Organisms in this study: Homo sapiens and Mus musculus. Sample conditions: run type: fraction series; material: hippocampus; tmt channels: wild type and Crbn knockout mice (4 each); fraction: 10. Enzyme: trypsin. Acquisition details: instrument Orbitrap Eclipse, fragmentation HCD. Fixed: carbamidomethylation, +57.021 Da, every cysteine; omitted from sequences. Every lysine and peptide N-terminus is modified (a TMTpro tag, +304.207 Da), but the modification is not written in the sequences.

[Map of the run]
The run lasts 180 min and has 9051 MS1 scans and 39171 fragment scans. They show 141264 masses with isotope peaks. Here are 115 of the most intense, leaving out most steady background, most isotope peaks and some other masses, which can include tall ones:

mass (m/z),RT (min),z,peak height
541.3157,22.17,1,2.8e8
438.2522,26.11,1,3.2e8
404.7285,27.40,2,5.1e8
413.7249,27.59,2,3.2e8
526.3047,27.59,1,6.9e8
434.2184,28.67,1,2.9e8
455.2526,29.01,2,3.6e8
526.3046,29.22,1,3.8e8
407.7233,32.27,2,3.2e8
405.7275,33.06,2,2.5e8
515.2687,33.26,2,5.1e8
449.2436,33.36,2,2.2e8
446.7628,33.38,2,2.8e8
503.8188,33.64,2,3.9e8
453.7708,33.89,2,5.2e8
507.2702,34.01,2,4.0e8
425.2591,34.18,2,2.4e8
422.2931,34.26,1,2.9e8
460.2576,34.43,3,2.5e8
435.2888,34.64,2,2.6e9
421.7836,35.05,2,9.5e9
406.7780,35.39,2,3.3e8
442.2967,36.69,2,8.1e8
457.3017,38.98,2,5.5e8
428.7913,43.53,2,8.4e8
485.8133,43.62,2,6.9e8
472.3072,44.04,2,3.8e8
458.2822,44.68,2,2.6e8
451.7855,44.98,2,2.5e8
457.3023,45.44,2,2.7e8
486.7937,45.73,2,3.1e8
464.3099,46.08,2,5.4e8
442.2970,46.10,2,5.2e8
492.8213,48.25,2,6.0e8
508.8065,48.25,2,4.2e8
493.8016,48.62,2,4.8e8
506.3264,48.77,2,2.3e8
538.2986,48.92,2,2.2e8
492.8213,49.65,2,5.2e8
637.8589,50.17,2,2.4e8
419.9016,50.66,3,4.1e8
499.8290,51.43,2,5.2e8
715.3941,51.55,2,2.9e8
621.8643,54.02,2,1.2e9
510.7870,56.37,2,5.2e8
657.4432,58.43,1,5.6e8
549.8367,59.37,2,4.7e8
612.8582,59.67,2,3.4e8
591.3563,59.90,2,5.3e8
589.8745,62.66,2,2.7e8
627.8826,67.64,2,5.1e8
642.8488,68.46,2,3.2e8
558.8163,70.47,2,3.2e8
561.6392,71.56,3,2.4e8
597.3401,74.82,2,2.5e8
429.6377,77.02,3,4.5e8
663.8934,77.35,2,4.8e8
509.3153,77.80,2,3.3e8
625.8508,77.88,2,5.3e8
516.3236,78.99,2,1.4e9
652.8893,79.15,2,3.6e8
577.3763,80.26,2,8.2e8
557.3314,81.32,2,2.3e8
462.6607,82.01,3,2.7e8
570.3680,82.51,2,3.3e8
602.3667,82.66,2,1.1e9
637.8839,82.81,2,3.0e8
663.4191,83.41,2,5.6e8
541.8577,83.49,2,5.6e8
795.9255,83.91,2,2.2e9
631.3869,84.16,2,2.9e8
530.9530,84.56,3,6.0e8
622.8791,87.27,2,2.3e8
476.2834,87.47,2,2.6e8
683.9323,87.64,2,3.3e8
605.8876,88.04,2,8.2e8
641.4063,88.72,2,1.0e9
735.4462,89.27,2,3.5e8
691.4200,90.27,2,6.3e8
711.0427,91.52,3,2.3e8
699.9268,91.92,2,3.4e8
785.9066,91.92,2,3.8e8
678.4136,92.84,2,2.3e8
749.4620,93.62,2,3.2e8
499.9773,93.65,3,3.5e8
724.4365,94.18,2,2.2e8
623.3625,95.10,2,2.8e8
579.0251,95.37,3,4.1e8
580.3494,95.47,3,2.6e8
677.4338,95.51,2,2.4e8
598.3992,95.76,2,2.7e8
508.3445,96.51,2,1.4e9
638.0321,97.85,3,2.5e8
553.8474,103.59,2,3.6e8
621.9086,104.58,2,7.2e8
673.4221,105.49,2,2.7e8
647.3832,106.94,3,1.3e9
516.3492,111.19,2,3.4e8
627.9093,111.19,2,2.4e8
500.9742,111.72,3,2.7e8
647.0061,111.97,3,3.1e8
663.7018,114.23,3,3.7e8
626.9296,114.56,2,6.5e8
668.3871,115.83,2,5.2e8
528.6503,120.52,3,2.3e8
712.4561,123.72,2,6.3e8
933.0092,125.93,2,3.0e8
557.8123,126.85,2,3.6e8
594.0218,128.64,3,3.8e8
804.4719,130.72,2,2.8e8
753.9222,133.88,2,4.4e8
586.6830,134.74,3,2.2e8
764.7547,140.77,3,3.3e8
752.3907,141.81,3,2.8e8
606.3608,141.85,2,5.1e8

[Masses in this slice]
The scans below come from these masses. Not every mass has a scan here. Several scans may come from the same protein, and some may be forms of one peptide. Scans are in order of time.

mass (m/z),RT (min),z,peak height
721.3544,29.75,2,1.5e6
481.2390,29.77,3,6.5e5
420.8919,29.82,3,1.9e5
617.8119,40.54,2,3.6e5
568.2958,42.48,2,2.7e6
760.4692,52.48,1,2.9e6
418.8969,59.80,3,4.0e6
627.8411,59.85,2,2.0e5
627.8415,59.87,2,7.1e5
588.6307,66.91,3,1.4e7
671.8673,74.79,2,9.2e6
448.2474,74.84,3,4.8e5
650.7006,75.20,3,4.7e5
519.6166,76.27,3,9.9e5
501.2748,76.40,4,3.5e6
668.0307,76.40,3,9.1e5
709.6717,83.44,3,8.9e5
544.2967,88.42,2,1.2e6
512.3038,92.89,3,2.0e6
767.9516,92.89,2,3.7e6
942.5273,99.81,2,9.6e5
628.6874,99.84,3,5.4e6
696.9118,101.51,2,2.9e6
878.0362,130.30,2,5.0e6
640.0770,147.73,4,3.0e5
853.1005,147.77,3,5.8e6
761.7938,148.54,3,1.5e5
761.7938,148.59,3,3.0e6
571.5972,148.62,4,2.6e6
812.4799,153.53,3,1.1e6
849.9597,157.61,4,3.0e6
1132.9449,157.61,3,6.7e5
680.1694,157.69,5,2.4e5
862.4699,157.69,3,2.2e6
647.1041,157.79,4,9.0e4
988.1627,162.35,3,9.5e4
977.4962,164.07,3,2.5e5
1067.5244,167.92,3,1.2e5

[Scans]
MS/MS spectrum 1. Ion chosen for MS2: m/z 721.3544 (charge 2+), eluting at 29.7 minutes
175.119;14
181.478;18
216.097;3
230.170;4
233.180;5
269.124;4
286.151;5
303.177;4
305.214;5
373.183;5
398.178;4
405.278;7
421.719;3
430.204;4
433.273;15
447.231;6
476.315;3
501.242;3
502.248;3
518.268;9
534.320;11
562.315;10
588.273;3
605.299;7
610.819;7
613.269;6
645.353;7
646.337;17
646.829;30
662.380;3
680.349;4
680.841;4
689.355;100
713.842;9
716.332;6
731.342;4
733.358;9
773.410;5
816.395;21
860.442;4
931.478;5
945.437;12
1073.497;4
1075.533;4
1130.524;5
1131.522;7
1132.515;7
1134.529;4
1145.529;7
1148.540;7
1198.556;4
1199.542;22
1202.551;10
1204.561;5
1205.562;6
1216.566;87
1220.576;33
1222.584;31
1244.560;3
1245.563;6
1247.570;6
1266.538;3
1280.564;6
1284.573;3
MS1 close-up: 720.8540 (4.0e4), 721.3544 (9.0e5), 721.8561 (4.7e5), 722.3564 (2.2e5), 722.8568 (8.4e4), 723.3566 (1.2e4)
Annotation:
175.12: y1 +R
303.18: y2 +Q
447.23: y4 +GS
518.27: y5 +A
605.30: y6 +S
733.36: y7 +Q
433.27: b1 +Q
562.32: b2 +E
286.15: y2-NH3
373.18: y3-NH3
430.20: y4-NH3
501.24: y5-NH3
588.27: y6-NH3
716.33: y7-NH3
816.40: y8-CH4SO
945.44: y9-CH4SO
645.35: b3-CH4SO
773.41: b4-CH4SO
860.44: b5-CH4SO
931.48: b6-CH4SO
1075.53: b8-CH4SO
405.28: a1
534.32: a2
689.36: precursor-CH4SO 2+
305.21: whole tag
Hits:
- QEM[Oxidation]QSAGSQR: 99%
Protein: Heterogeneous nuclear ribonucleoprotein A3 (Hnrnpa3, Q8BG05)

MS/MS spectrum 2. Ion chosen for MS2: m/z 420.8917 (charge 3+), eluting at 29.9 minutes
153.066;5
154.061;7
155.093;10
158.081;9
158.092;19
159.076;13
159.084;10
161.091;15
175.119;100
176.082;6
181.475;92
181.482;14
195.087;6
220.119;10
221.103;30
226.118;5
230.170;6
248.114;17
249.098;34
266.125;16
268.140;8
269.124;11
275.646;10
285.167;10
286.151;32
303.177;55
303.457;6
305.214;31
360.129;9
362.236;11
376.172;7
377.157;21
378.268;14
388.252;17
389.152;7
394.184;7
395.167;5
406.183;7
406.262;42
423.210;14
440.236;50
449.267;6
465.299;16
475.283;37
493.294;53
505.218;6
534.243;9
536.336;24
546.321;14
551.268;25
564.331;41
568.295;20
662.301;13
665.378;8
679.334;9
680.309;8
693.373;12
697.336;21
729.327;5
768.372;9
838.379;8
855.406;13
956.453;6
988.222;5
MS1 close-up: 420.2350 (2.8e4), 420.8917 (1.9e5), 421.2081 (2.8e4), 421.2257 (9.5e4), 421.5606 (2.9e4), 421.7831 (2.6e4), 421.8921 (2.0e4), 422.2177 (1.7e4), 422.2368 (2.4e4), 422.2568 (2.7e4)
Annotation:
175.12: y1 +R
303.18: y2 +Q
440.24: y3 +H
568.30: y4 +Q
697.34: y5 +E
768.37: y6 +A
855.41: y7 +S
406.26: b1 +T
493.29: b2 +S
564.33: b3 +A
693.37: b4 +E
158.09: y1-NH3
285.17: y2-H2O
286.15: y2-NH3
423.21: y3-NH3
551.27: y4-NH3
680.31: y5-NH3
838.38: y7-NH3
475.28: b2-H2O
546.32: b3-H2O
378.27: a1
465.30: a2
536.34: a3
665.38: a4
159.08: internal SA
266.13: internal QH
377.16: internal EQH-H2O
394.18: internal QHQ
395.17: internal EQH
305.21: whole tag
Hits:
- TSAEQHQR: 99%
Protein: GRIP and coiled-coil domain-containing protein 2 (Gcc2, Q8CHG3)

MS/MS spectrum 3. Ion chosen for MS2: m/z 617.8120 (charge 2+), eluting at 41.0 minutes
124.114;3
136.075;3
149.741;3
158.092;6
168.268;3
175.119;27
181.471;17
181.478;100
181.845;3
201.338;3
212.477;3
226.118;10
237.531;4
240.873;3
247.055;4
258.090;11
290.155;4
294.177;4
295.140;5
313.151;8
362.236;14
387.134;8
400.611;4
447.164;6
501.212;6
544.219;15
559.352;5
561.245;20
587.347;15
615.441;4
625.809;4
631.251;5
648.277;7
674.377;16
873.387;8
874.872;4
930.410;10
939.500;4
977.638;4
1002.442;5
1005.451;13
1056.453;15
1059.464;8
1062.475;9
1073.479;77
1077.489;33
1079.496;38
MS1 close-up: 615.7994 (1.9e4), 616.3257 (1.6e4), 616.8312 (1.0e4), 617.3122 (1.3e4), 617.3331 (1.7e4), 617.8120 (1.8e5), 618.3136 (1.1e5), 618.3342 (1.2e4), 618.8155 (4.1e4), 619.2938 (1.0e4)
Annotation:
175.12: y1 +R
561.25: y4 +PCE
648.28: y5 +S
873.39: y7 +PQ
362.24: b1 +G
587.35: b3 +PQ
674.38: b4 +S
158.09: y1-NH3
447.16: y3-NH3
544.22: y4-NH3
631.25: y5-NH3
559.35: a3
295.14: internal PQS-H2O
313.15: internal PQS
387.13: internal PCE
Hits:
- GPQSPCER: 60%
Protein: 480-kDa ankyrinG (Ank3, W6PPR4), if the peptide is right

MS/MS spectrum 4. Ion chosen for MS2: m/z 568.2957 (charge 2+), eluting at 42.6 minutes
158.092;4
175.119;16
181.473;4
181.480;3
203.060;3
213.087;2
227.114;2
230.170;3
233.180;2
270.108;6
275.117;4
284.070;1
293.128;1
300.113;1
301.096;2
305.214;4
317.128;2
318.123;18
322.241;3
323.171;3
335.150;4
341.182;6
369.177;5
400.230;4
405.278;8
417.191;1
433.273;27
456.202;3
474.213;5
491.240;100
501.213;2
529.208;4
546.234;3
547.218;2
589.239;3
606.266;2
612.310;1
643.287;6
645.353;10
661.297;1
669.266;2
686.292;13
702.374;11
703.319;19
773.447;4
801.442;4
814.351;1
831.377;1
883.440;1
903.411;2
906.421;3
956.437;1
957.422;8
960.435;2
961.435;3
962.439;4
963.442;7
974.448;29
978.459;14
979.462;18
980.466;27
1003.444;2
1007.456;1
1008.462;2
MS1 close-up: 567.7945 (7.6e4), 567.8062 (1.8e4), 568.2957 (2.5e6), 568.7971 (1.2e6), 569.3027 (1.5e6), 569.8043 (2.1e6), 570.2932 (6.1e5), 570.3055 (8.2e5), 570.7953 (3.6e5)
Annotation:
175.12: y1 +R
335.15: y2 +C
491.24: y4 +GV
606.27: y5 +N[Deamidated]
703.32: y6 +P
433.27: b1 +Q
645.35: b3 +PN[Deamidated]
702.37: b4 +G
801.44: b5 +V
158.09: y1-NH3
318.12: y2-NH3
417.19: y3-NH3
474.21: y4-NH3
589.24: y5-NH3
686.29: y6-NH3
405.28: a1
773.45: a5
213.09: internal PN[Deamidated]
270.11: internal PN[Deamidated]G
317.13: internal GVC
369.18: internal PN[Deamidated]GV
529.21: internal PN[Deamidated]GVC
305.21: whole tag
Hits:
- QPN[Deamidated]GVCR: 99%
Protein: NCK-interacting protein with SH3 domain (Nckipsd, Q9ESJ4)

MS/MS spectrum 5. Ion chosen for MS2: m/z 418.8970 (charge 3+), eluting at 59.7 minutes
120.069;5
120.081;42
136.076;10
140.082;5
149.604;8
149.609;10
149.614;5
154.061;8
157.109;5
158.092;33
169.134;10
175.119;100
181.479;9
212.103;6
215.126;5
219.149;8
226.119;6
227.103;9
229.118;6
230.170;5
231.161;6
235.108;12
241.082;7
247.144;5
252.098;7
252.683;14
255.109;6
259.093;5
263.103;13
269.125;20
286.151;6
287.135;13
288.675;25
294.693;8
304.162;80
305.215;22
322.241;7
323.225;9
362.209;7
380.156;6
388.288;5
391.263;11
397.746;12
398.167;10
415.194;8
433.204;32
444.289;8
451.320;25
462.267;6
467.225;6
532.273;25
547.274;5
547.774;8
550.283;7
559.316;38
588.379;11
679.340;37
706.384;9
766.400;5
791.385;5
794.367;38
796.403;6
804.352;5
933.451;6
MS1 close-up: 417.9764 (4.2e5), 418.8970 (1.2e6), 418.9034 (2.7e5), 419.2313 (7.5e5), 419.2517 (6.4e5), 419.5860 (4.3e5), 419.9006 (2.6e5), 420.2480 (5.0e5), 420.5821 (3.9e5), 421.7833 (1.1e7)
Annotation:
175.12: y1 +R
304.16: y2 +E
433.20: y3 +E
532.27: y4 +V
679.34: y5 +F
794.37: y6 +D
231.16: b1 2+ +R
288.68: b2 2+ +D
362.21: b3 2+ +F
157.11: y1-H2O
158.09: y1-NH3
286.15: y2-H2O
287.14: y2-NH3
415.19: y3-H2O
559.32: b2-NH3
706.38: b3-NH3
219.15: internal FV-CO
229.12: internal VE
235.11: internal DF-CO
241.08: internal EE-H2O
247.14: internal FV
259.09: internal EE
263.10: internal DF
120.08: immonium F
305.22: whole tag
Hits:
- RDFVEER: 99%
Protein: 480-kDa ankyrinG (Ank3, W6PPR4)

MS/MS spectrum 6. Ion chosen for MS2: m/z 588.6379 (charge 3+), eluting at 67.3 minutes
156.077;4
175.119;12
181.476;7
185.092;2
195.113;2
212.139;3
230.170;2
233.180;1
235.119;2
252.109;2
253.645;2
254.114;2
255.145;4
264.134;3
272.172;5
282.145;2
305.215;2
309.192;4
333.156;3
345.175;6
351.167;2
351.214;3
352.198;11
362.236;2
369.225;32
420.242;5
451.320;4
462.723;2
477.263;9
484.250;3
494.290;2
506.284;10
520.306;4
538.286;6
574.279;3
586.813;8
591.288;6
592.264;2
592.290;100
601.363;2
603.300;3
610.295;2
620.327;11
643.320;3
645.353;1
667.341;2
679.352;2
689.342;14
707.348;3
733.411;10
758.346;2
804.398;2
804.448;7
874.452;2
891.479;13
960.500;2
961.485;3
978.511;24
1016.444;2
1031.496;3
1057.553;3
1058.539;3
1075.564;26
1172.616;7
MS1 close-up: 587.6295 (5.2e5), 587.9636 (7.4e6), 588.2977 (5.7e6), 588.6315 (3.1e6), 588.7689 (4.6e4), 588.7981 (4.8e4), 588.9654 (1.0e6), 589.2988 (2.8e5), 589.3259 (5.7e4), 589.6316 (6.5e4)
Annotation:
175.12: y1 +R
272.17: y2 +P
369.23: y3 +P
506.28: y4 +H
253.65: y4 2+
620.33: y5 +N
733.41: y6 +L
804.45: y7 +A
891.48: y8 +S
978.51: y9 +S
1075.56: y10 +P
538.29: y10 2+
1172.62: y11 +P
586.81: y11 2+
420.24: b1 +D
477.26: b2 +G
592.29: b3 +D
689.34: b4 +P
1031.50: b8
255.15: y2-NH3
351.21: y3-H2O
352.20: y3-NH3
603.30: y5-NH3
874.45: y8-NH3
960.50: y9-H2O
961.49: y9-NH3
1057.55: y10-H2O
1058.54: y10-NH3
574.28: b3-H2O
185.09: internal PS
195.11: internal PP
235.12: internal HP
252.11: internal NH
264.13: internal PPS-H2O
282.15: internal PPS
305.22: whole tag
Hits:
- DGDPPSSALNHPPR: 99%
Protein: 480-kDa ankyrinG (Ank3, W6PPR4)

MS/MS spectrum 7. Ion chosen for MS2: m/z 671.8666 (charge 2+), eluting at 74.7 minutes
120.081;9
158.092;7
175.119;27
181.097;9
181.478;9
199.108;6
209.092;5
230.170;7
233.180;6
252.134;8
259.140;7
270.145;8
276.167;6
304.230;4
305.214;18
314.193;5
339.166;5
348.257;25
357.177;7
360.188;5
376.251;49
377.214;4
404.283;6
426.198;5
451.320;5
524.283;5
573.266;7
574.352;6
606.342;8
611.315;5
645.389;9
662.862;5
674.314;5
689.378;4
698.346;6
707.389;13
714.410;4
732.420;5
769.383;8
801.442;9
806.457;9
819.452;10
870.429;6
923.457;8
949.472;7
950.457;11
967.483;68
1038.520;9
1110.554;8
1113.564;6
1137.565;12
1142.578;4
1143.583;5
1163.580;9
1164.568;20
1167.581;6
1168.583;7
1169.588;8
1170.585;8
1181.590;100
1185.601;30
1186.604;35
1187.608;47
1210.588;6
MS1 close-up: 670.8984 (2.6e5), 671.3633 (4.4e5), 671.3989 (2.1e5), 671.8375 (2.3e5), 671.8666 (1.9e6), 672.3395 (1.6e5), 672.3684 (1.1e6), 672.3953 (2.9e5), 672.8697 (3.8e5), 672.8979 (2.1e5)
Annotation:
175.12: y1 +R
276.17: y2 +T
377.21: y3 +T
524.28: y4 +F
611.32: y5 +S
698.35: y6 +S
769.38: y7 +A
870.43: y8 +T
967.48: y9 +P
376.25: b1 +A
574.35: b3 +PT
645.39: b4 +A
732.42: b5 +S
819.45: b6 +S
158.09: y1-NH3
259.14: y2-NH3
360.19: y3-NH3
949.47: y9-H2O
950.46: y9-NH3
714.41: b5-H2O
801.44: b6-H2O
348.26: a1
662.86: precursor-H2O 2+
252.13: internal PTA-H2O
270.15: internal PTA
357.18: internal PTAS
120.08: immonium F
305.21: whole tag
Hits:
- APTASSFTTR: 99%
Protein: Arf-GAP with SH3 domain, ANK repeat and PH domain-containing protein 2 (Asap2, Q7SIG6)

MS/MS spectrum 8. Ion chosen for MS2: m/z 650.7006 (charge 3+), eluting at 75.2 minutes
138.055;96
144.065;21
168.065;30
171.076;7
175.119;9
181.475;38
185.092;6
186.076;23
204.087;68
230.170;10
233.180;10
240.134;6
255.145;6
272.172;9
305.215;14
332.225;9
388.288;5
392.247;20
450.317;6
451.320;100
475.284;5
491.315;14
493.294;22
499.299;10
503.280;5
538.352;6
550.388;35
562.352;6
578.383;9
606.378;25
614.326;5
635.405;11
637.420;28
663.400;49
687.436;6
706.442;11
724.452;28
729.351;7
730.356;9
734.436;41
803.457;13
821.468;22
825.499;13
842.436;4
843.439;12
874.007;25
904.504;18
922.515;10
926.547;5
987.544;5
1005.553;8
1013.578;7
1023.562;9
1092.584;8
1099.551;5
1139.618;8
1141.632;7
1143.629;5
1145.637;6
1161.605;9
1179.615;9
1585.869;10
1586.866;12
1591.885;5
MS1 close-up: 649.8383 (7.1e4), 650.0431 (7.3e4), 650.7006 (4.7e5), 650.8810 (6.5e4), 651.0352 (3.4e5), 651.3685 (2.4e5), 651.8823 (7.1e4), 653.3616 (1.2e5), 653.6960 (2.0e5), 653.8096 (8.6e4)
Annotation:
451.32: y1 +K
550.39: y2 +V
637.42: y3 +S
724.45: y4 +S
825.50: y5 +T
926.55: y6 +T
1013.58: y7 +S
1141.63: y9 +GA
392.25: b1 +S
493.29: b2 +T
606.38: b3 +L
663.40: b4 +G
734.44: b5 +A
821.47: b6 +S
922.52: b7 +T
1023.56: b8 +T
706.44: y4-H2O
475.28: b2-H2O
803.46: b6-H2O
904.50: b7-H2O
1005.55: b8-H2O
1092.58: b9-H2O
1179.62: b10-H2O
578.38: a3
635.41: a4
138.06: HexNAc fragment oxonium
144.07: HexNAc fragment oxonium
168.07: HexNAc-2H2O oxonium
186.08: HexNAc-H2O oxonium
204.09: HexNAc oxonium
874.01: Y0 2+
305.22: whole tag
Hits:
- STLGASTTSSVK and O-linked sugar of composition HexNAc1 (+203.079 Da), position not fixed by the fragments: 90%
Protein: 480-kDa ankyrinG (Ank3, W6PPR4)

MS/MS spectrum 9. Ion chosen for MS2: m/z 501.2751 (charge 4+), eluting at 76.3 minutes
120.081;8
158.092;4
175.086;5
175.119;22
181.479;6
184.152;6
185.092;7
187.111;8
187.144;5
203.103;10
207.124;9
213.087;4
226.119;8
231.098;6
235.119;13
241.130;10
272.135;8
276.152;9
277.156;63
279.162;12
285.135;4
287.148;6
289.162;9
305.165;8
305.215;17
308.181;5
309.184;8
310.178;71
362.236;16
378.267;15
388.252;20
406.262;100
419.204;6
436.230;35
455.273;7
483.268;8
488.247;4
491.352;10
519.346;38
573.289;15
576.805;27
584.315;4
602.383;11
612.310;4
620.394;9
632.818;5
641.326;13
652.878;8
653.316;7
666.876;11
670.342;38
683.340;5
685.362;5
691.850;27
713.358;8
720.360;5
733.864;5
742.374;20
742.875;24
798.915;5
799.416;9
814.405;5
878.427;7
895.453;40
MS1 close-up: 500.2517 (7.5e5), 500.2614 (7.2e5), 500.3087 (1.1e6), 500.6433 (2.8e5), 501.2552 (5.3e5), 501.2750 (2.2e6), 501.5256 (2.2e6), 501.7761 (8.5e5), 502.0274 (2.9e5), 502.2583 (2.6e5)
Annotation:
175.12: y1 +R
289.16: y2 +N
436.23: y3 +F
573.29: y4 +H
287.15: y4 2+
670.34: y5 +P
895.45: y7 +PQ
576.81: y9 2+ +TR
641.33: y10 2+ +E
691.85: y11 2+ +T
742.37: y12 2+ +T
798.92: y13 2+ +L
406.26: b1 +T
519.35: b2 +L
620.39: b3 +T
666.88: b9 2+
158.09: y1-NH3
272.14: y2-NH3
419.20: y3-NH3
653.32: y5-NH3
878.43: y7-NH3
632.82: y10-NH3 2+
683.34: y11-NH3 2+
733.86: y12-NH3 2+
602.38: b3-H2O
378.27: a1
491.35: a2
185.09: internal TT-H2O
203.10: internal TT
207.12: internal PH-CO
213.09: internal TE-H2O
226.12: internal PQ
231.10: internal TE
235.12: internal PH
285.14: internal HF
483.27: internal TRPQ
488.25: internal TETR
120.08: immonium F
305.22: whole tag
742.88: y12 2+ M+1
799.42: y13 2+ M+1
Hits:
- TLTTETRPQPHFNR: 99%
Protein: 480-kDa ankyrinG (Ank3, W6PPR4)

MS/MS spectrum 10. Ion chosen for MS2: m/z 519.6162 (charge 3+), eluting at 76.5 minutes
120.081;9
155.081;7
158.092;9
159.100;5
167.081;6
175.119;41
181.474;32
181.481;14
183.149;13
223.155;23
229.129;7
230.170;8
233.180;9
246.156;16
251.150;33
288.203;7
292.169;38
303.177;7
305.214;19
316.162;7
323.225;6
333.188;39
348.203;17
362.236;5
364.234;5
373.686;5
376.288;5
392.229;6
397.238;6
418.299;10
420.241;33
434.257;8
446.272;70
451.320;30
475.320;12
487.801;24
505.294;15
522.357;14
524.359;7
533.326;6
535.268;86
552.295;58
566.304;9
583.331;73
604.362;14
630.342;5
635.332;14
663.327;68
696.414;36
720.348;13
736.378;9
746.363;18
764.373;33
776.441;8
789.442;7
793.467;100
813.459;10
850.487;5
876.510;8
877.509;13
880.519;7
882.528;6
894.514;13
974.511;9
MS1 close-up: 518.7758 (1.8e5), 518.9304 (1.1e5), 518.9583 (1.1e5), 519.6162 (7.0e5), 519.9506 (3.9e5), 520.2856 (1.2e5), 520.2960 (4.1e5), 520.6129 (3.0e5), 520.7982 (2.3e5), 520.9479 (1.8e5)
Annotation:
175.12: y1 +R
246.16: y2 +A
333.19: y3 +S
446.27: y4 +I
583.33: y5 +H
292.17: y5 2+
696.41: y6 +L
793.47: y7 +P
397.24: y7 2+
894.51: y8 +T
420.24: b1 +D
535.27: b2 +D
663.33: b3 +Q
764.37: b4 +T
974.51: b6 +PL
158.09: y1-NH3
229.13: y2-NH3
316.16: y3-NH3
566.30: y5-NH3
776.44: y7-NH3
876.51: y8-H2O
746.36: b4-H2O
635.33: a3
736.38: a4
223.16: internal LH-CO
251.15: internal LH
348.20: internal PLH
364.23: internal LHI
305.21: whole tag
Hits:
- DDQTPLHISAR: 99%
Protein: 480-kDa ankyrinG (Ank3, W6PPR4)

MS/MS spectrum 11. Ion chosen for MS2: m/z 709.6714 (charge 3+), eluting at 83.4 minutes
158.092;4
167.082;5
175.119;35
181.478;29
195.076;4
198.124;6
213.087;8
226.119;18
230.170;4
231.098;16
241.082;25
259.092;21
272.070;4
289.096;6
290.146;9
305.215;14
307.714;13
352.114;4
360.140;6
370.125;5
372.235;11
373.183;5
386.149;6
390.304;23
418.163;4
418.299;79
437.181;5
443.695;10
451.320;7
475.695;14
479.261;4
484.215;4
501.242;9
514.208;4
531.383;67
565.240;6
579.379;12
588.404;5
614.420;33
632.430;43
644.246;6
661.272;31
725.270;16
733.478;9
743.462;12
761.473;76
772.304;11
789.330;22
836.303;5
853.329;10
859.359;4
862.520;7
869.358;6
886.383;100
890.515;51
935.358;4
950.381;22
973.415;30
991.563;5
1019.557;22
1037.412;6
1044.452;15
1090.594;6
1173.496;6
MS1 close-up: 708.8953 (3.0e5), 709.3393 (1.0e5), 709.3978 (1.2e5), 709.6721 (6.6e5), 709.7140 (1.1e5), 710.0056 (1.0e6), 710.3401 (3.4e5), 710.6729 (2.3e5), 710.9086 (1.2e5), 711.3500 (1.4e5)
Annotation:
175.12: y1 +R
290.15: y2 +D
437.18: y3 +M[Oxidation]
565.24: y4 +Q
725.27: y5 +C
853.33: y6 +Q
950.38: y7 +P
475.70: y7 2+
1037.41: y8 +S
418.30: b1 +I
531.38: b2 +L
632.43: b3 +T
761.47: b4 +E
890.52: b5 +E
1019.56: b6 +E
1090.59: b7 +A
158.09: y1-NH3
373.18: y3-CH4SO
501.24: y4-CH4SO
661.27: y5-CH4SO
789.33: y6-CH4SO
836.30: y6-NH3
418.16: y6-H2O 2+
886.38: y7-CH4SO
443.70: y7-CH4SO 2+
973.42: y8-CH4SO
1044.45: y9-CH4SO
1173.50: y10-CH4SO
614.42: b3-H2O
743.46: b4-H2O
390.30: a1
733.48: a4
862.52: a5
991.56: a6
198.12: internal PQ-CO
213.09: internal TE-H2O
226.12: internal PQ
231.10: internal TE
241.08: internal EE-H2O
259.09: internal EE
289.10: internal QC
360.14: internal TEE
386.15: internal PQC
514.21: internal PQCQ
305.22: whole tag
Hits:
- ILTEEEASPQCQM[Oxidation]DR: 99%
Protein: NCK-interacting protein with SH3 domain (Nckipsd, Q9ESJ4)

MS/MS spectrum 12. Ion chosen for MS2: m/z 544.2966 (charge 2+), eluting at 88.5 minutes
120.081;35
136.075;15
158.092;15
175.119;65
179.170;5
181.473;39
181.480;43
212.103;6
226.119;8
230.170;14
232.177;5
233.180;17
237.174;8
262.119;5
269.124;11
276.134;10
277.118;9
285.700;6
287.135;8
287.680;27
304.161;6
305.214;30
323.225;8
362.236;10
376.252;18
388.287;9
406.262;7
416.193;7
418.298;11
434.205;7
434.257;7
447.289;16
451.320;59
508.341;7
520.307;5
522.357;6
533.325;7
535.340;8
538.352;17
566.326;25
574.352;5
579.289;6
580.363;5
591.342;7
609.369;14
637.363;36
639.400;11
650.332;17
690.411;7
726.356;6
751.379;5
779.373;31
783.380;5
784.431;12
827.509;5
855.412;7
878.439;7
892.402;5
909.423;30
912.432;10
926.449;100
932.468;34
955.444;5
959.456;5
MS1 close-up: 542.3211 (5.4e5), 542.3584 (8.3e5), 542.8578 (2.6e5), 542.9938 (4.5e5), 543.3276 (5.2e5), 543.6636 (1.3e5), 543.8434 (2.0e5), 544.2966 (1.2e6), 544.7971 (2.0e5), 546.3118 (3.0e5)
Annotation:
175.12: y1 +R
304.16: y2 +E
579.29: y5 +GAF
726.36: y6 +F
362.24: b1 +G
566.33: b3 +FG
637.36: b4 +A
784.43: b5 +F
158.09: y1-NH3
287.14: y2-NH3
434.21: y3-NH3
609.37: a4
276.13: internal FGA
120.08: immonium F
305.21: whole tag
Hits:
- GFGAFER: 99%
Protein: Protein AATF (Aatf, Q9JKX4)

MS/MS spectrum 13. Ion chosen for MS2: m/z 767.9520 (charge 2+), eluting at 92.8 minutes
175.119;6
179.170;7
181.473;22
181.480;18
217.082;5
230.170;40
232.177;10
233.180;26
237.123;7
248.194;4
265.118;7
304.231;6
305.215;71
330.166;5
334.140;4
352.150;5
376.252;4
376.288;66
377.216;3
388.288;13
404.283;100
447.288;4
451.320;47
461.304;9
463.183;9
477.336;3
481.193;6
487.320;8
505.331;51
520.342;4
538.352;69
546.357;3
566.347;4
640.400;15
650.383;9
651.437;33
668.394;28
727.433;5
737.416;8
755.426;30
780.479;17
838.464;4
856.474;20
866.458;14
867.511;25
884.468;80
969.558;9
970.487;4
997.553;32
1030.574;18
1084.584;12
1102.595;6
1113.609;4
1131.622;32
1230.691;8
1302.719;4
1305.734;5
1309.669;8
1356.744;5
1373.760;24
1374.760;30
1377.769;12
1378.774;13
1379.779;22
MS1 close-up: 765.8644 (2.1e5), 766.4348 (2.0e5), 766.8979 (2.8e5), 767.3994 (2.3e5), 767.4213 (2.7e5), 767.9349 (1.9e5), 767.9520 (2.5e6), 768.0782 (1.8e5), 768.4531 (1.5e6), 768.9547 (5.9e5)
Annotation:
451.32: y1 +K
538.35: y2 +S
651.44: y3 +I
780.48: y4 +E
867.51: y5 +S
1030.57: y6 +Y
1131.62: y7 +T
404.28: b1 +V
505.33: b2 +T
668.39: b3 +Y
755.43: b4 +S
884.47: b5 +E
997.55: b6 +I
1084.58: b7 +S
520.34: y2-H2O
1113.61: y7-H2O
487.32: b2-H2O
650.38: b3-H2O
737.42: b4-H2O
866.46: b5-H2O
376.29: a1
477.34: a2
640.40: a3
727.43: a4
856.47: a5
969.56: a6
217.08: internal SE
237.12: internal TY-CO
265.12: internal TY
330.17: internal SEI
334.14: internal TYS-H2O
352.15: internal TYS
481.19: internal TYSE
305.22: whole tag
Hits:
- VTYSEISK: 99%
Protein: 480-kDa ankyrinG (Ank3, W6PPR4)

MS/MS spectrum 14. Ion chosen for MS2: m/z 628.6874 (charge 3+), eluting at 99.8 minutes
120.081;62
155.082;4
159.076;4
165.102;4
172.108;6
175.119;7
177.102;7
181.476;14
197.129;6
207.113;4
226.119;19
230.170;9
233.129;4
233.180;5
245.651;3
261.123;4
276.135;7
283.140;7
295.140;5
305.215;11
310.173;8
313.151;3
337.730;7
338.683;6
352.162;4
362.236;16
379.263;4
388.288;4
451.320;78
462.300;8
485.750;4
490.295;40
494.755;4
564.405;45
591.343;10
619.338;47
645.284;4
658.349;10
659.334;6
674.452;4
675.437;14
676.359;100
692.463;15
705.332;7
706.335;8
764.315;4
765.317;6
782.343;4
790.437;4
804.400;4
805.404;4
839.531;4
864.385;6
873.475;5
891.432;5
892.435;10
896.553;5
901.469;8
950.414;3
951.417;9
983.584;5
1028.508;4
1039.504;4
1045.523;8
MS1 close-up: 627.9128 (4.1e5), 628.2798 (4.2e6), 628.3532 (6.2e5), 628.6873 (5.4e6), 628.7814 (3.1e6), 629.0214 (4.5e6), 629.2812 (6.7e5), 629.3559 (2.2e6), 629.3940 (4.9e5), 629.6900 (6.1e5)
Annotation:
451.32: y1 +K
564.41: y2 +L
692.46: y3 +Q
839.53: y4 +F
896.55: y5 +G
983.58: y6 +S
362.24: b1 +G
490.30: b2 +Q
619.34: b3 +E
676.36: b4 +G
901.47: b6 +PQ
1045.52: b8 +SG
674.45: y3-H2O
675.44: y3-NH3
658.35: b4-H2O
659.33: b4-NH3
462.30: a2
591.34: a3
873.48: a6
155.08: internal GP
226.12: internal PQ
276.14: internal FQ
283.14: internal GPQ
295.14: internal PQS-H2O
313.15: internal PQS
120.08: immonium F
305.22: whole tag
Hits:
- GQEGPQSGFQLK: 99%
Protein: 480-kDa ankyrinG (Ank3, W6PPR4)

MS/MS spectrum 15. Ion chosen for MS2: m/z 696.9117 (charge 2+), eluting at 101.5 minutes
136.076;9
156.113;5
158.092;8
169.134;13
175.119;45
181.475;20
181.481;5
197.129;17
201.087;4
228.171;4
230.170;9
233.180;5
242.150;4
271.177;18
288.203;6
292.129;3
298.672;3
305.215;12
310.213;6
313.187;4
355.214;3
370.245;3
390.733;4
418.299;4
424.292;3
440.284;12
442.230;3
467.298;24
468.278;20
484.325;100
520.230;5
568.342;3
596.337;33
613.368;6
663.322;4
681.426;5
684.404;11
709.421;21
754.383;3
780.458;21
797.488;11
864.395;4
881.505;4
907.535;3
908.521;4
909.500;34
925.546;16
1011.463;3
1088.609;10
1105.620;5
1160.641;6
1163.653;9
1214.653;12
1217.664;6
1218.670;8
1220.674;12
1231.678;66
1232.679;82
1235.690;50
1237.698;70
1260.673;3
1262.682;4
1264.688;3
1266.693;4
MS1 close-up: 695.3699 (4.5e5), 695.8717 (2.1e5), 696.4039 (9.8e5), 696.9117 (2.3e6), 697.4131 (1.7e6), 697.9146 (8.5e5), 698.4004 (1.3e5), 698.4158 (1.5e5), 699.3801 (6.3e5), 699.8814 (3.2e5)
Annotation:
175.12: y1 +R
288.20: y2 +I
484.33: y4 +PV
613.37: y5 +E
684.40: y6 +A
797.49: y7 +L
925.55: y8 +Q
468.28: b1 +Y
596.34: b2 +Q
709.42: b3 +L
780.46: b4 +A
909.50: b5 +E
1105.62: b7 +PV
158.09: y1-NH3
271.18: y2-NH3
370.25: y3-NH3
467.30: y4-NH3
298.67: y5-NH3 2+
390.73: y7-NH3 2+
907.54: y8-H2O
908.52: y8-NH3
440.28: a1
568.34: a2
681.43: a3
881.51: a5
169.13: internal PV-CO
197.13: internal PV
201.09: internal AE
242.15: internal QL
310.21: internal PVI
313.19: internal QLA
442.23: internal QLAE
136.08: immonium Y
305.22: whole tag
Hits:
- YQLAEPVIR: 99%
Protein: 480-kDa ankyrinG (Ank3, W6PPR4)

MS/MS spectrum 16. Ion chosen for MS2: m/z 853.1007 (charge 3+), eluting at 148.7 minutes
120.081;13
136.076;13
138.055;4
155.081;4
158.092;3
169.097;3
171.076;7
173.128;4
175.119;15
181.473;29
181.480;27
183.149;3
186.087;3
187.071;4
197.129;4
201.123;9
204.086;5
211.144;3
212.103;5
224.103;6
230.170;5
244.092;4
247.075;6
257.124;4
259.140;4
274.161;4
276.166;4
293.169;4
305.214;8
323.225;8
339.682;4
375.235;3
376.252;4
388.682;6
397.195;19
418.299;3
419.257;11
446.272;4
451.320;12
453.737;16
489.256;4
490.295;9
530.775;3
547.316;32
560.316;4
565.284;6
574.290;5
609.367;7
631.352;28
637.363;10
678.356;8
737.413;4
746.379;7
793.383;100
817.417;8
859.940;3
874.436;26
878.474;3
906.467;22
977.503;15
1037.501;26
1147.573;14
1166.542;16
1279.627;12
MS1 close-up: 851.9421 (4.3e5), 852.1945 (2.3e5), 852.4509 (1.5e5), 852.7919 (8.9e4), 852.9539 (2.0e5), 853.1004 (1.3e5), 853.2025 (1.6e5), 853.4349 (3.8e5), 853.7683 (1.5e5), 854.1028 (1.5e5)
Annotation:
175.12: y1 +R
276.17: y2 +T
375.24: y3 +V
446.27: y4 +A
560.32: y5 +N
631.35: y6 +A
746.38: y7 +D
817.42: y8 +A
874.44: y9 +G
1037.50: y10 +Y
1166.54: y11 +E
1279.63: y12 +L
419.26: b1 +N
547.32: b2 +Q
678.36: b3 +M
793.38: b4 +D
906.47: b5 +I
977.50: b6 +A
158.09: y1-NH3
259.14: y2-NH3
1147.57: b8-H2O
878.47: a5
173.13: internal SL-CO
186.09: internal AN
187.07: internal AD
201.12: internal SL
244.09: internal GAD
247.08: internal MD
257.12: internal ANA
136.08: immonium Y
305.21: whole tag
Hits:
- NQMDIATSLLEYGADANAVTR: 99%
Protein: 480-kDa ankyrinG (Ank3, W6PPR4)

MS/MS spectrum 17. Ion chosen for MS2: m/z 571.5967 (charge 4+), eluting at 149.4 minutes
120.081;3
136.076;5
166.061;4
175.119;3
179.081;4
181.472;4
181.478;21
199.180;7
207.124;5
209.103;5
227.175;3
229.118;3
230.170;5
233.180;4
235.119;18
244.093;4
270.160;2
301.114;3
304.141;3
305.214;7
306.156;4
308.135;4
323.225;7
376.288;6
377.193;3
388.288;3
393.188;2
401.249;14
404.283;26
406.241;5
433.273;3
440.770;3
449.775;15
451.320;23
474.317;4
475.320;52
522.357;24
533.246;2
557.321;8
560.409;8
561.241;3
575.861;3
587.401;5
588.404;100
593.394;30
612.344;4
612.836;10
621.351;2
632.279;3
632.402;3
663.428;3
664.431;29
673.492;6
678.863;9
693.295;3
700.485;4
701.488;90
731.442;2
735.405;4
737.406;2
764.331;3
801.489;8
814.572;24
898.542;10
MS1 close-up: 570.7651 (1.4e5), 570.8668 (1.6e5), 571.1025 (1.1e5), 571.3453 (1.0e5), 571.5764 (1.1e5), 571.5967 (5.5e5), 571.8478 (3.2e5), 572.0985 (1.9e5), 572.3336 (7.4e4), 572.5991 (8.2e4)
Annotation:
451.32: y1 +K
522.36: y2 +A
593.39: y3 +A
664.43: y4 +A
801.49: y5 +H
401.25: y5 2+
898.54: y6 +P
449.78: y6 2+
557.32: y9 2+ +GAS
621.35: y10 2+ +Q
678.86: y11 2+ +D
735.41: y12 2+ +L
404.28: b1 +V
475.32: b2 +A
588.40: b3 +L
701.49: b4 +L
814.57: b5 +L
612.34: y10-H2O 2+
612.84: y10-NH3 2+
376.29: a1
560.41: a3
673.49: a4
199.18: internal LL-CO
207.12: internal PH-CO
209.10: internal HA
227.18: internal LL
229.12: internal LD
235.12: internal PH
244.09: internal DQ
301.11: internal DQG
306.16: internal PHA
377.19: internal PHAA
393.19: internal ASPH
305.21: whole tag
Hits:
- VALLLLDQGASPHAAAK: 99%
Protein: 480-kDa ankyrinG (Ank3, W6PPR4)

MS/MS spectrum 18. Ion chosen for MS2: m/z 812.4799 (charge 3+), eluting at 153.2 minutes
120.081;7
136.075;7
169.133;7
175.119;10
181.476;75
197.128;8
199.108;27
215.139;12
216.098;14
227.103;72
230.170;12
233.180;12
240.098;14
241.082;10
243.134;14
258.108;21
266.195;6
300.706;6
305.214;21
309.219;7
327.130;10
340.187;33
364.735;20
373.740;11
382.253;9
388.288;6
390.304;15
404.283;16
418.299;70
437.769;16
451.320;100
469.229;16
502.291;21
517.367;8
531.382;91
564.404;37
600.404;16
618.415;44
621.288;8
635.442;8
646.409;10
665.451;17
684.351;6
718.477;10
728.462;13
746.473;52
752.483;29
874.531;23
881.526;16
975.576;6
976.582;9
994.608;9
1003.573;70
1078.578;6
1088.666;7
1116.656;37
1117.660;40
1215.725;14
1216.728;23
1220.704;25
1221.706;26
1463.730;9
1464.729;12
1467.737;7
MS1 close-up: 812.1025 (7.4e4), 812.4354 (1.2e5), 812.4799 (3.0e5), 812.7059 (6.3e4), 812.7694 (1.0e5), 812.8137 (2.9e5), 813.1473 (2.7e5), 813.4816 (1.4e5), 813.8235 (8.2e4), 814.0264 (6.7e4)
Annotation:
451.32: y1 +K
564.40: y2 +I
665.45: y3 +T
752.48: y4 +S
881.53: y5 +E
994.61: y6 +L
1220.70: y8 +PE
418.30: b1 +L
531.38: b2 +L
618.42: b3 +S
746.47: b4 +Q
874.53: b5 +Q
1003.57: b6 +E
1116.66: b7 +L
1215.73: b8 +V
600.40: b3-H2O
728.46: b4-H2O
390.30: a1
718.48: a4
975.58: a6
1088.67: a7
169.13: internal VP-CO
197.13: internal VP
199.11: internal PE-CO
215.14: internal TI
216.10: internal SQ
227.10: internal PE
240.10: internal QE-H2O
243.13: internal EL
258.11: internal QE
340.19: internal PEL
469.23: internal PELE
305.21: whole tag
1117.66: b7 M+1
1221.71: y8 M+1
Hits:
- LLSQQELVPELESTIK: 99%
Protein: GRIP and coiled-coil domain-containing protein 2 (Gcc2, Q8CHG3)

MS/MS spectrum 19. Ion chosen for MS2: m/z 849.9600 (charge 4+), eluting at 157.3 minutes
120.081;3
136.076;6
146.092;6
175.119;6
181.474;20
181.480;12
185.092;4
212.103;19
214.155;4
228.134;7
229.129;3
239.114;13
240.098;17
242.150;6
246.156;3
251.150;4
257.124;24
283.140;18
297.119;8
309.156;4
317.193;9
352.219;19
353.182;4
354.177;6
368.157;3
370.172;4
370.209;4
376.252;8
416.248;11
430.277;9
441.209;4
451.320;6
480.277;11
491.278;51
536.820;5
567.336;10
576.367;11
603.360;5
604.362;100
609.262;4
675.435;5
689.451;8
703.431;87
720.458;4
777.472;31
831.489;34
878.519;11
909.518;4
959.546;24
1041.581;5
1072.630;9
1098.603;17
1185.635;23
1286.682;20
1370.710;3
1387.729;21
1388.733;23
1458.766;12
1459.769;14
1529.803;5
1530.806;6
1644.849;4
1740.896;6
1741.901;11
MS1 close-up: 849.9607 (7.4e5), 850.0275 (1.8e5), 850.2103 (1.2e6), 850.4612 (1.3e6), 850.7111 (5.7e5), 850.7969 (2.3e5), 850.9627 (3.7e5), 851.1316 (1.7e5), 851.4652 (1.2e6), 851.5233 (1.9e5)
Annotation:
175.12: y1 +R
246.16: y2 +A
317.19: y3 +A
430.28: y4 +L
567.34: y5 +H
777.47: y7 +PL
878.52: y8 +T
1041.58: y9 +Y
1098.60: y10 +G
1185.64: y11 +S
1286.68: y12 +T
1387.73: y13 +T
1458.77: y14 +A
1529.80: y15 +A
1740.90: y17 +PN
376.25: b1 +A
491.28: b2 +D
604.36: b3 +I
703.43: b4 +V
831.49: b5 +Q
959.55: b6 +Q
1072.63: b7 +L
229.13: y2-NH3
1370.71: y13-NH3
1388.73: y27-NH3 2+
576.37: a3
675.44: a4
185.09: internal SP
212.10: internal PN
214.16: internal QL-CO
228.13: internal VQ
242.15: internal QL
251.15: internal LH
257.12: internal QQ
283.14: internal PNA
354.18: internal PNAA
370.17: internal ASPN
370.21: internal QQL
603.36: internal PLHLAA
136.08: immonium Y
1459.77: y14 M+1
1530.81: y15 M+1
1741.90: y17 M+1
Hits:
- ADIVQQLLQQGASPNAATTSGYTPLHLAAR: 99%
Protein: 480-kDa ankyrinG (Ank3, W6PPR4)

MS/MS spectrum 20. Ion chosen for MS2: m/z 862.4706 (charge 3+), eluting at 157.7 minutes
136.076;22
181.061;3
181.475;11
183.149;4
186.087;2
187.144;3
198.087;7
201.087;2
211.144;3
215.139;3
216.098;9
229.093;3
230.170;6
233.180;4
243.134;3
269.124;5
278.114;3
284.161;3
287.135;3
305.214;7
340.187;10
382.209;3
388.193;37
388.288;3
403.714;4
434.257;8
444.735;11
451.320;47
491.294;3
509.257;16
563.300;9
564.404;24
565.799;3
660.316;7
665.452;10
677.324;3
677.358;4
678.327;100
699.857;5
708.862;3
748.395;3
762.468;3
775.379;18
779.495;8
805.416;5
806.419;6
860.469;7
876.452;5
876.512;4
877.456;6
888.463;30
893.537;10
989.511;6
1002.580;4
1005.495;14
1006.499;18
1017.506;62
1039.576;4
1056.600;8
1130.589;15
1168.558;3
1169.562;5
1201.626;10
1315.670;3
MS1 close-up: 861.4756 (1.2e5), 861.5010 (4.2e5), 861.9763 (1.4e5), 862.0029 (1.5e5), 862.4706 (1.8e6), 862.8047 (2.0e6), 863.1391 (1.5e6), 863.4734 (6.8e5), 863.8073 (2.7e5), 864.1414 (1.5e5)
Annotation:
451.32: y1 +K
564.40: y2 +I
665.45: y3 +T
779.50: y4 +N
893.54: y5 +N
1056.60: y6 +Y
434.26: b1 +E
563.30: b2 +E
678.33: b3 +D
775.38: b4 +P
888.46: b5 +L
1017.51: b6 +E
1130.59: b7 +L
1201.63: b8 +A
1315.67: b9 +N
762.47: y4-NH3
876.51: y5-NH3
1039.58: y6-NH3
660.32: b3-H2O
860.47: a5
989.51: a6
183.15: internal PL-CO
186.09: internal AN
187.14: internal TL-CO
198.09: internal NT-H2O
211.14: internal PL
215.14: internal TL
216.10: internal NT
229.09: internal NN
243.13: internal LE
269.12: internal ANT-H2O
278.11: internal YN
287.14: internal ANT
340.19: internal PLE
136.08: immonium Y
305.21: whole tag
Hits:
- EEDPLELANTLYNNTIK: 99%
Protein: Deoxyribonuclease TATDN1 (Tatdn1, Q6P8M1)

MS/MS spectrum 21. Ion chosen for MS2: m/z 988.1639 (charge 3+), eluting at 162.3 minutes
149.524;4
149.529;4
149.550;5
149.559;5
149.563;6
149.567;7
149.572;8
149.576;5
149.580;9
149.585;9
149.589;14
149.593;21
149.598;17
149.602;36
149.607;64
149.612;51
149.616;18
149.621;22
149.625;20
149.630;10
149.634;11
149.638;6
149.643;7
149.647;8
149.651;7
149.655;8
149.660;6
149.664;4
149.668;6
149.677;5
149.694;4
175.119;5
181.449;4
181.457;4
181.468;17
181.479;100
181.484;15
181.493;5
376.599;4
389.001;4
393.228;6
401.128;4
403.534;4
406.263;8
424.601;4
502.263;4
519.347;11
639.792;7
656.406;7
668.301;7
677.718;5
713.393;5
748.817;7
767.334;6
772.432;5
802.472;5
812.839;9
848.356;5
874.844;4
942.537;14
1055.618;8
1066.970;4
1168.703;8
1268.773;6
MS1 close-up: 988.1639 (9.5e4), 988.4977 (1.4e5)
Annotation:
175.12: y1 +R
772.43: y6
942.54: y8 +GI
1055.62: y9 +L
1168.70: y10 +L
406.26: b1 +T
519.35: b2 +L
656.41: b3 +H
393.23: b4 2+ +E
502.26: b5 2+ +W[Dioxidation]
639.79: b7 2+ +CD
668.30: b8 2+ +G
812.84: b10 2+ +CE
848.36: b11 2+ +A
Hits:
- TLHEW[Dioxidation]CDGCEAVLLGIEQQVLR: 40%
Protein: COP9 signalosome complex subunit 7b (Cops7b, Q8BV13), if the peptide is right

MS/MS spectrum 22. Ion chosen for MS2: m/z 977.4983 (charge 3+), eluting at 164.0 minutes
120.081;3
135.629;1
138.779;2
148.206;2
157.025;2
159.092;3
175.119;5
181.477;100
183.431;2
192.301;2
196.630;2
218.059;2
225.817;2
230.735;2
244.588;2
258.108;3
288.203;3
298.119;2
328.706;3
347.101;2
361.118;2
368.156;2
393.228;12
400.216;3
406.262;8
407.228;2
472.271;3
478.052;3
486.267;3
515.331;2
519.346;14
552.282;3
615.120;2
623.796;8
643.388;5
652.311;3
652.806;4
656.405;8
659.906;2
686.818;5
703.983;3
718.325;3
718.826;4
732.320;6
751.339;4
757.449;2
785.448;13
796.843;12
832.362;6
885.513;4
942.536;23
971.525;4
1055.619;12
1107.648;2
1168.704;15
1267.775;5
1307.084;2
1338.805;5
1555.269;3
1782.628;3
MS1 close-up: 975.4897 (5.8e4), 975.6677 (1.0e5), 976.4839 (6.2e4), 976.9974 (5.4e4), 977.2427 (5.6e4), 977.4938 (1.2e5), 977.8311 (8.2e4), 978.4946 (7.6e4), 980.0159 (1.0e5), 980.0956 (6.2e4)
Annotation:
175.12: y1 +R
288.20: y2 +L
515.33: y4 +QV
643.39: y5 +Q
885.51: y7 +IE
942.54: y8 +G
1055.62: y9 +L
1168.70: y10 +L
1267.78: y11 +V
1338.81: y12 +A
406.26: b1 +T
519.35: b2 +L
656.41: b3 +H
328.71: b3 2+
785.45: b4 +E
393.23: b4 2+
971.53: b5 +W
486.27: b5 2+
623.80: b7 2+ +CD
652.31: b8 2+ +G
732.32: b9 2+ +C
796.84: b10 2+ +E
832.36: b11 2+ +A
757.45: a4
218.06: internal GC
258.11: internal EQ
347.10: internal GCE
361.12: internal CEA
159.09: immonium W
Hits:
- TLHEWCDGCEAVLLGIEQQVLR: 99%
Protein: COP9 signalosome complex subunit 7b (Cops7b, Q8BV13)

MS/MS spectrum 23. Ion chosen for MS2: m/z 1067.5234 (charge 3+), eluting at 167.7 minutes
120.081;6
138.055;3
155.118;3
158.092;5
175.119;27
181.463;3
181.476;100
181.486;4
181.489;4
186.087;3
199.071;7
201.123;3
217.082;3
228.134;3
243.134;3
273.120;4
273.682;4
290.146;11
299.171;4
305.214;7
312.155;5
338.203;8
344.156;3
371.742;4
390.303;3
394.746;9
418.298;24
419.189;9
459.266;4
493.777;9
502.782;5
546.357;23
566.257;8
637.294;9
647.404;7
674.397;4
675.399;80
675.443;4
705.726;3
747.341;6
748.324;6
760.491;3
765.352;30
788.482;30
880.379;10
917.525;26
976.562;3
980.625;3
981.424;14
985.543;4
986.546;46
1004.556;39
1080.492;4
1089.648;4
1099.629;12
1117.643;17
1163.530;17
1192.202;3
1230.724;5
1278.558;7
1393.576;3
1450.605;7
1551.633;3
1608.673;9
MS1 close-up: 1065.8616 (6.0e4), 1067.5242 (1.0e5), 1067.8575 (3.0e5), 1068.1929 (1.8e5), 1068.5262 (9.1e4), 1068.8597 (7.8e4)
Annotation:
175.12: y1 +R
290.15: y2 +D
419.19: y3 +E
566.26: y4 +F
637.29: y5 +A
765.35: y6 +Q
880.38: y7 +D
981.42: y8 +T
1080.49: y9 +V
418.30: b1 +L
546.36: b2 +Q
675.40: b3 +E
788.48: b4 +L
917.53: b5 +E
1004.56: b6 +S
1117.64: b7 +L
1230.72: b8 +I
158.09: y1-NH3
273.12: y2-NH3
747.34: y6-H2O
748.32: y6-NH3
1163.53: y10-CH4SO
1278.56: y11-CH4SO
1393.58: y12-CH4SO
1450.61: y13-CH4SO
1608.67: y15-CH4SO
986.55: b6-H2O
1099.63: b7-H2O
390.30: a1
647.40: a3
760.49: a4
976.56: a6
1089.65: a7
186.09: internal AN
199.07: internal ES-H2O
201.12: internal SL
217.08: internal ES
228.13: internal NL
243.13: internal EL
299.17: internal IAN
120.08: immonium F
305.21: whole tag
Hits:
- LQELESLIANLGTGDDM[Oxidation]VTDQAFEDR: 99%
Protein: Laminin subunit gamma-1 (Lamc1, P02468)

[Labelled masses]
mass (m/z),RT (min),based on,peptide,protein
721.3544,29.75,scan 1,QEM[Oxidation]QSAGSQR,Hnrnpa3
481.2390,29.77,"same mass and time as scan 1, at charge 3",QEM[Oxidation]QSAGSQR,Hnrnpa3
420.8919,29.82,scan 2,TSAEQHQR,Gcc2
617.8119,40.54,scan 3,GPQSPCER (uncertain),"Ank3, if the peptide is right"
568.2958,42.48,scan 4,QPN[Deamidated]GVCR,Nckipsd
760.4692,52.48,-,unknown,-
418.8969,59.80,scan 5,RDFVEER,Ank3
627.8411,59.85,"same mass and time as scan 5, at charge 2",RDFVEER,Ank3
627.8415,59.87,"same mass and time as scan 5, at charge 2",RDFVEER,Ank3
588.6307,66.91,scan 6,DGDPPSSALNHPPR,Ank3
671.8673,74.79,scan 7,APTASSFTTR,Asap2
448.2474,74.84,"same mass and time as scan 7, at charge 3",APTASSFTTR,Asap2
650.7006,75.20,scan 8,"STLGASTTSSVK plus O-linked sugar of composition HexNAc1 (+203.079 Da), site not determined",Ank3
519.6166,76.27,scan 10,DDQTPLHISAR,Ank3
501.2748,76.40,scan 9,TLTTETRPQPHFNR,Ank3
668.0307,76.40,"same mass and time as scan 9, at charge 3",TLTTETRPQPHFNR,Ank3
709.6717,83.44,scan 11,ILTEEEASPQCQM[Oxidation]DR,Nckipsd
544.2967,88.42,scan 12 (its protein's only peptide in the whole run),GFGAFER,Aatf (rests on one peptide)
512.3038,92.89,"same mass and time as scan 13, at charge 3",VTYSEISK,Ank3
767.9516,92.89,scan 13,VTYSEISK,Ank3
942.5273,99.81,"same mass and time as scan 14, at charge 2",GQEGPQSGFQLK,Ank3
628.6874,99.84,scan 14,GQEGPQSGFQLK,Ank3
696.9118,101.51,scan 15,YQLAEPVIR,Ank3
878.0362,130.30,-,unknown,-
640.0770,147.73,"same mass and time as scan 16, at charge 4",NQMDIATSLLEYGADANAVTR,Ank3
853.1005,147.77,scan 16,NQMDIATSLLEYGADANAVTR,Ank3
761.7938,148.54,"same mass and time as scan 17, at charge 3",VALLLLDQGASPHAAAK,Ank3
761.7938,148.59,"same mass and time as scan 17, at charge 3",VALLLLDQGASPHAAAK,Ank3
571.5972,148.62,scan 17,VALLLLDQGASPHAAAK,Ank3
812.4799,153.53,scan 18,LLSQQELVPELESTIK,Gcc2
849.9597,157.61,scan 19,ADIVQQLLQQGASPNAATTSGYTPLHLAAR,Ank3
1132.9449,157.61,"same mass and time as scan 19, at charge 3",ADIVQQLLQQGASPNAATTSGYTPLHLAAR,Ank3
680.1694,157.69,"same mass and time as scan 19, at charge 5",ADIVQQLLQQGASPNAATTSGYTPLHLAAR,Ank3
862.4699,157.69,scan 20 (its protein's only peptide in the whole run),EEDPLELANTLYNNTIK,Tatdn1 (rests on one peptide)
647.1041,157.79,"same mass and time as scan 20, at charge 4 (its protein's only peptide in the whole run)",EEDPLELANTLYNNTIK,Tatdn1 (rests on one peptide)
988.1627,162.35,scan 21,TLHEW[Dioxidation]CDGCEAVLLGIEQQVLR (only a guess),"Cops7b, if the peptide is right"
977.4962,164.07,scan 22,TLHEWCDGCEAVLLGIEQQVLR,Cops7b
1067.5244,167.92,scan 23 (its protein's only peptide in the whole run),LQELESLIANLGTGDDM[Oxidation]VTDQAFEDR,Lamc1 (rests on one peptide)

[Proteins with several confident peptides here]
- Scans 2 and 18: 2 peptides of GRIP and coiled-coil domain-containing protein 2 (Gcc2, Q8CHG3). These scans cover residues 542-557 and 1275-1282 of its 1680 residues.
- Scans 4 and 11: 2 peptides of NCK-interacting protein with SH3 domain (Nckipsd, Q9ESJ4). These scans cover residues 133-139 and 682-696 of its 714 residues.
- Scans 5, 6, 8, 9, 10, 13, 14, 15, 16, 17 and 19: 11 peptides of 480-kDa ankyrinG (Ank3, W6PPR4). These scans cover residues 498-508, 512-541, 613-629, 642-662, 1550-1561, 1857-1870, 2691-2702, 2927-2940, 3007-3014, 3267-3275 and 3595-3601 of its 4332 residues. Scan 3 may belong here too.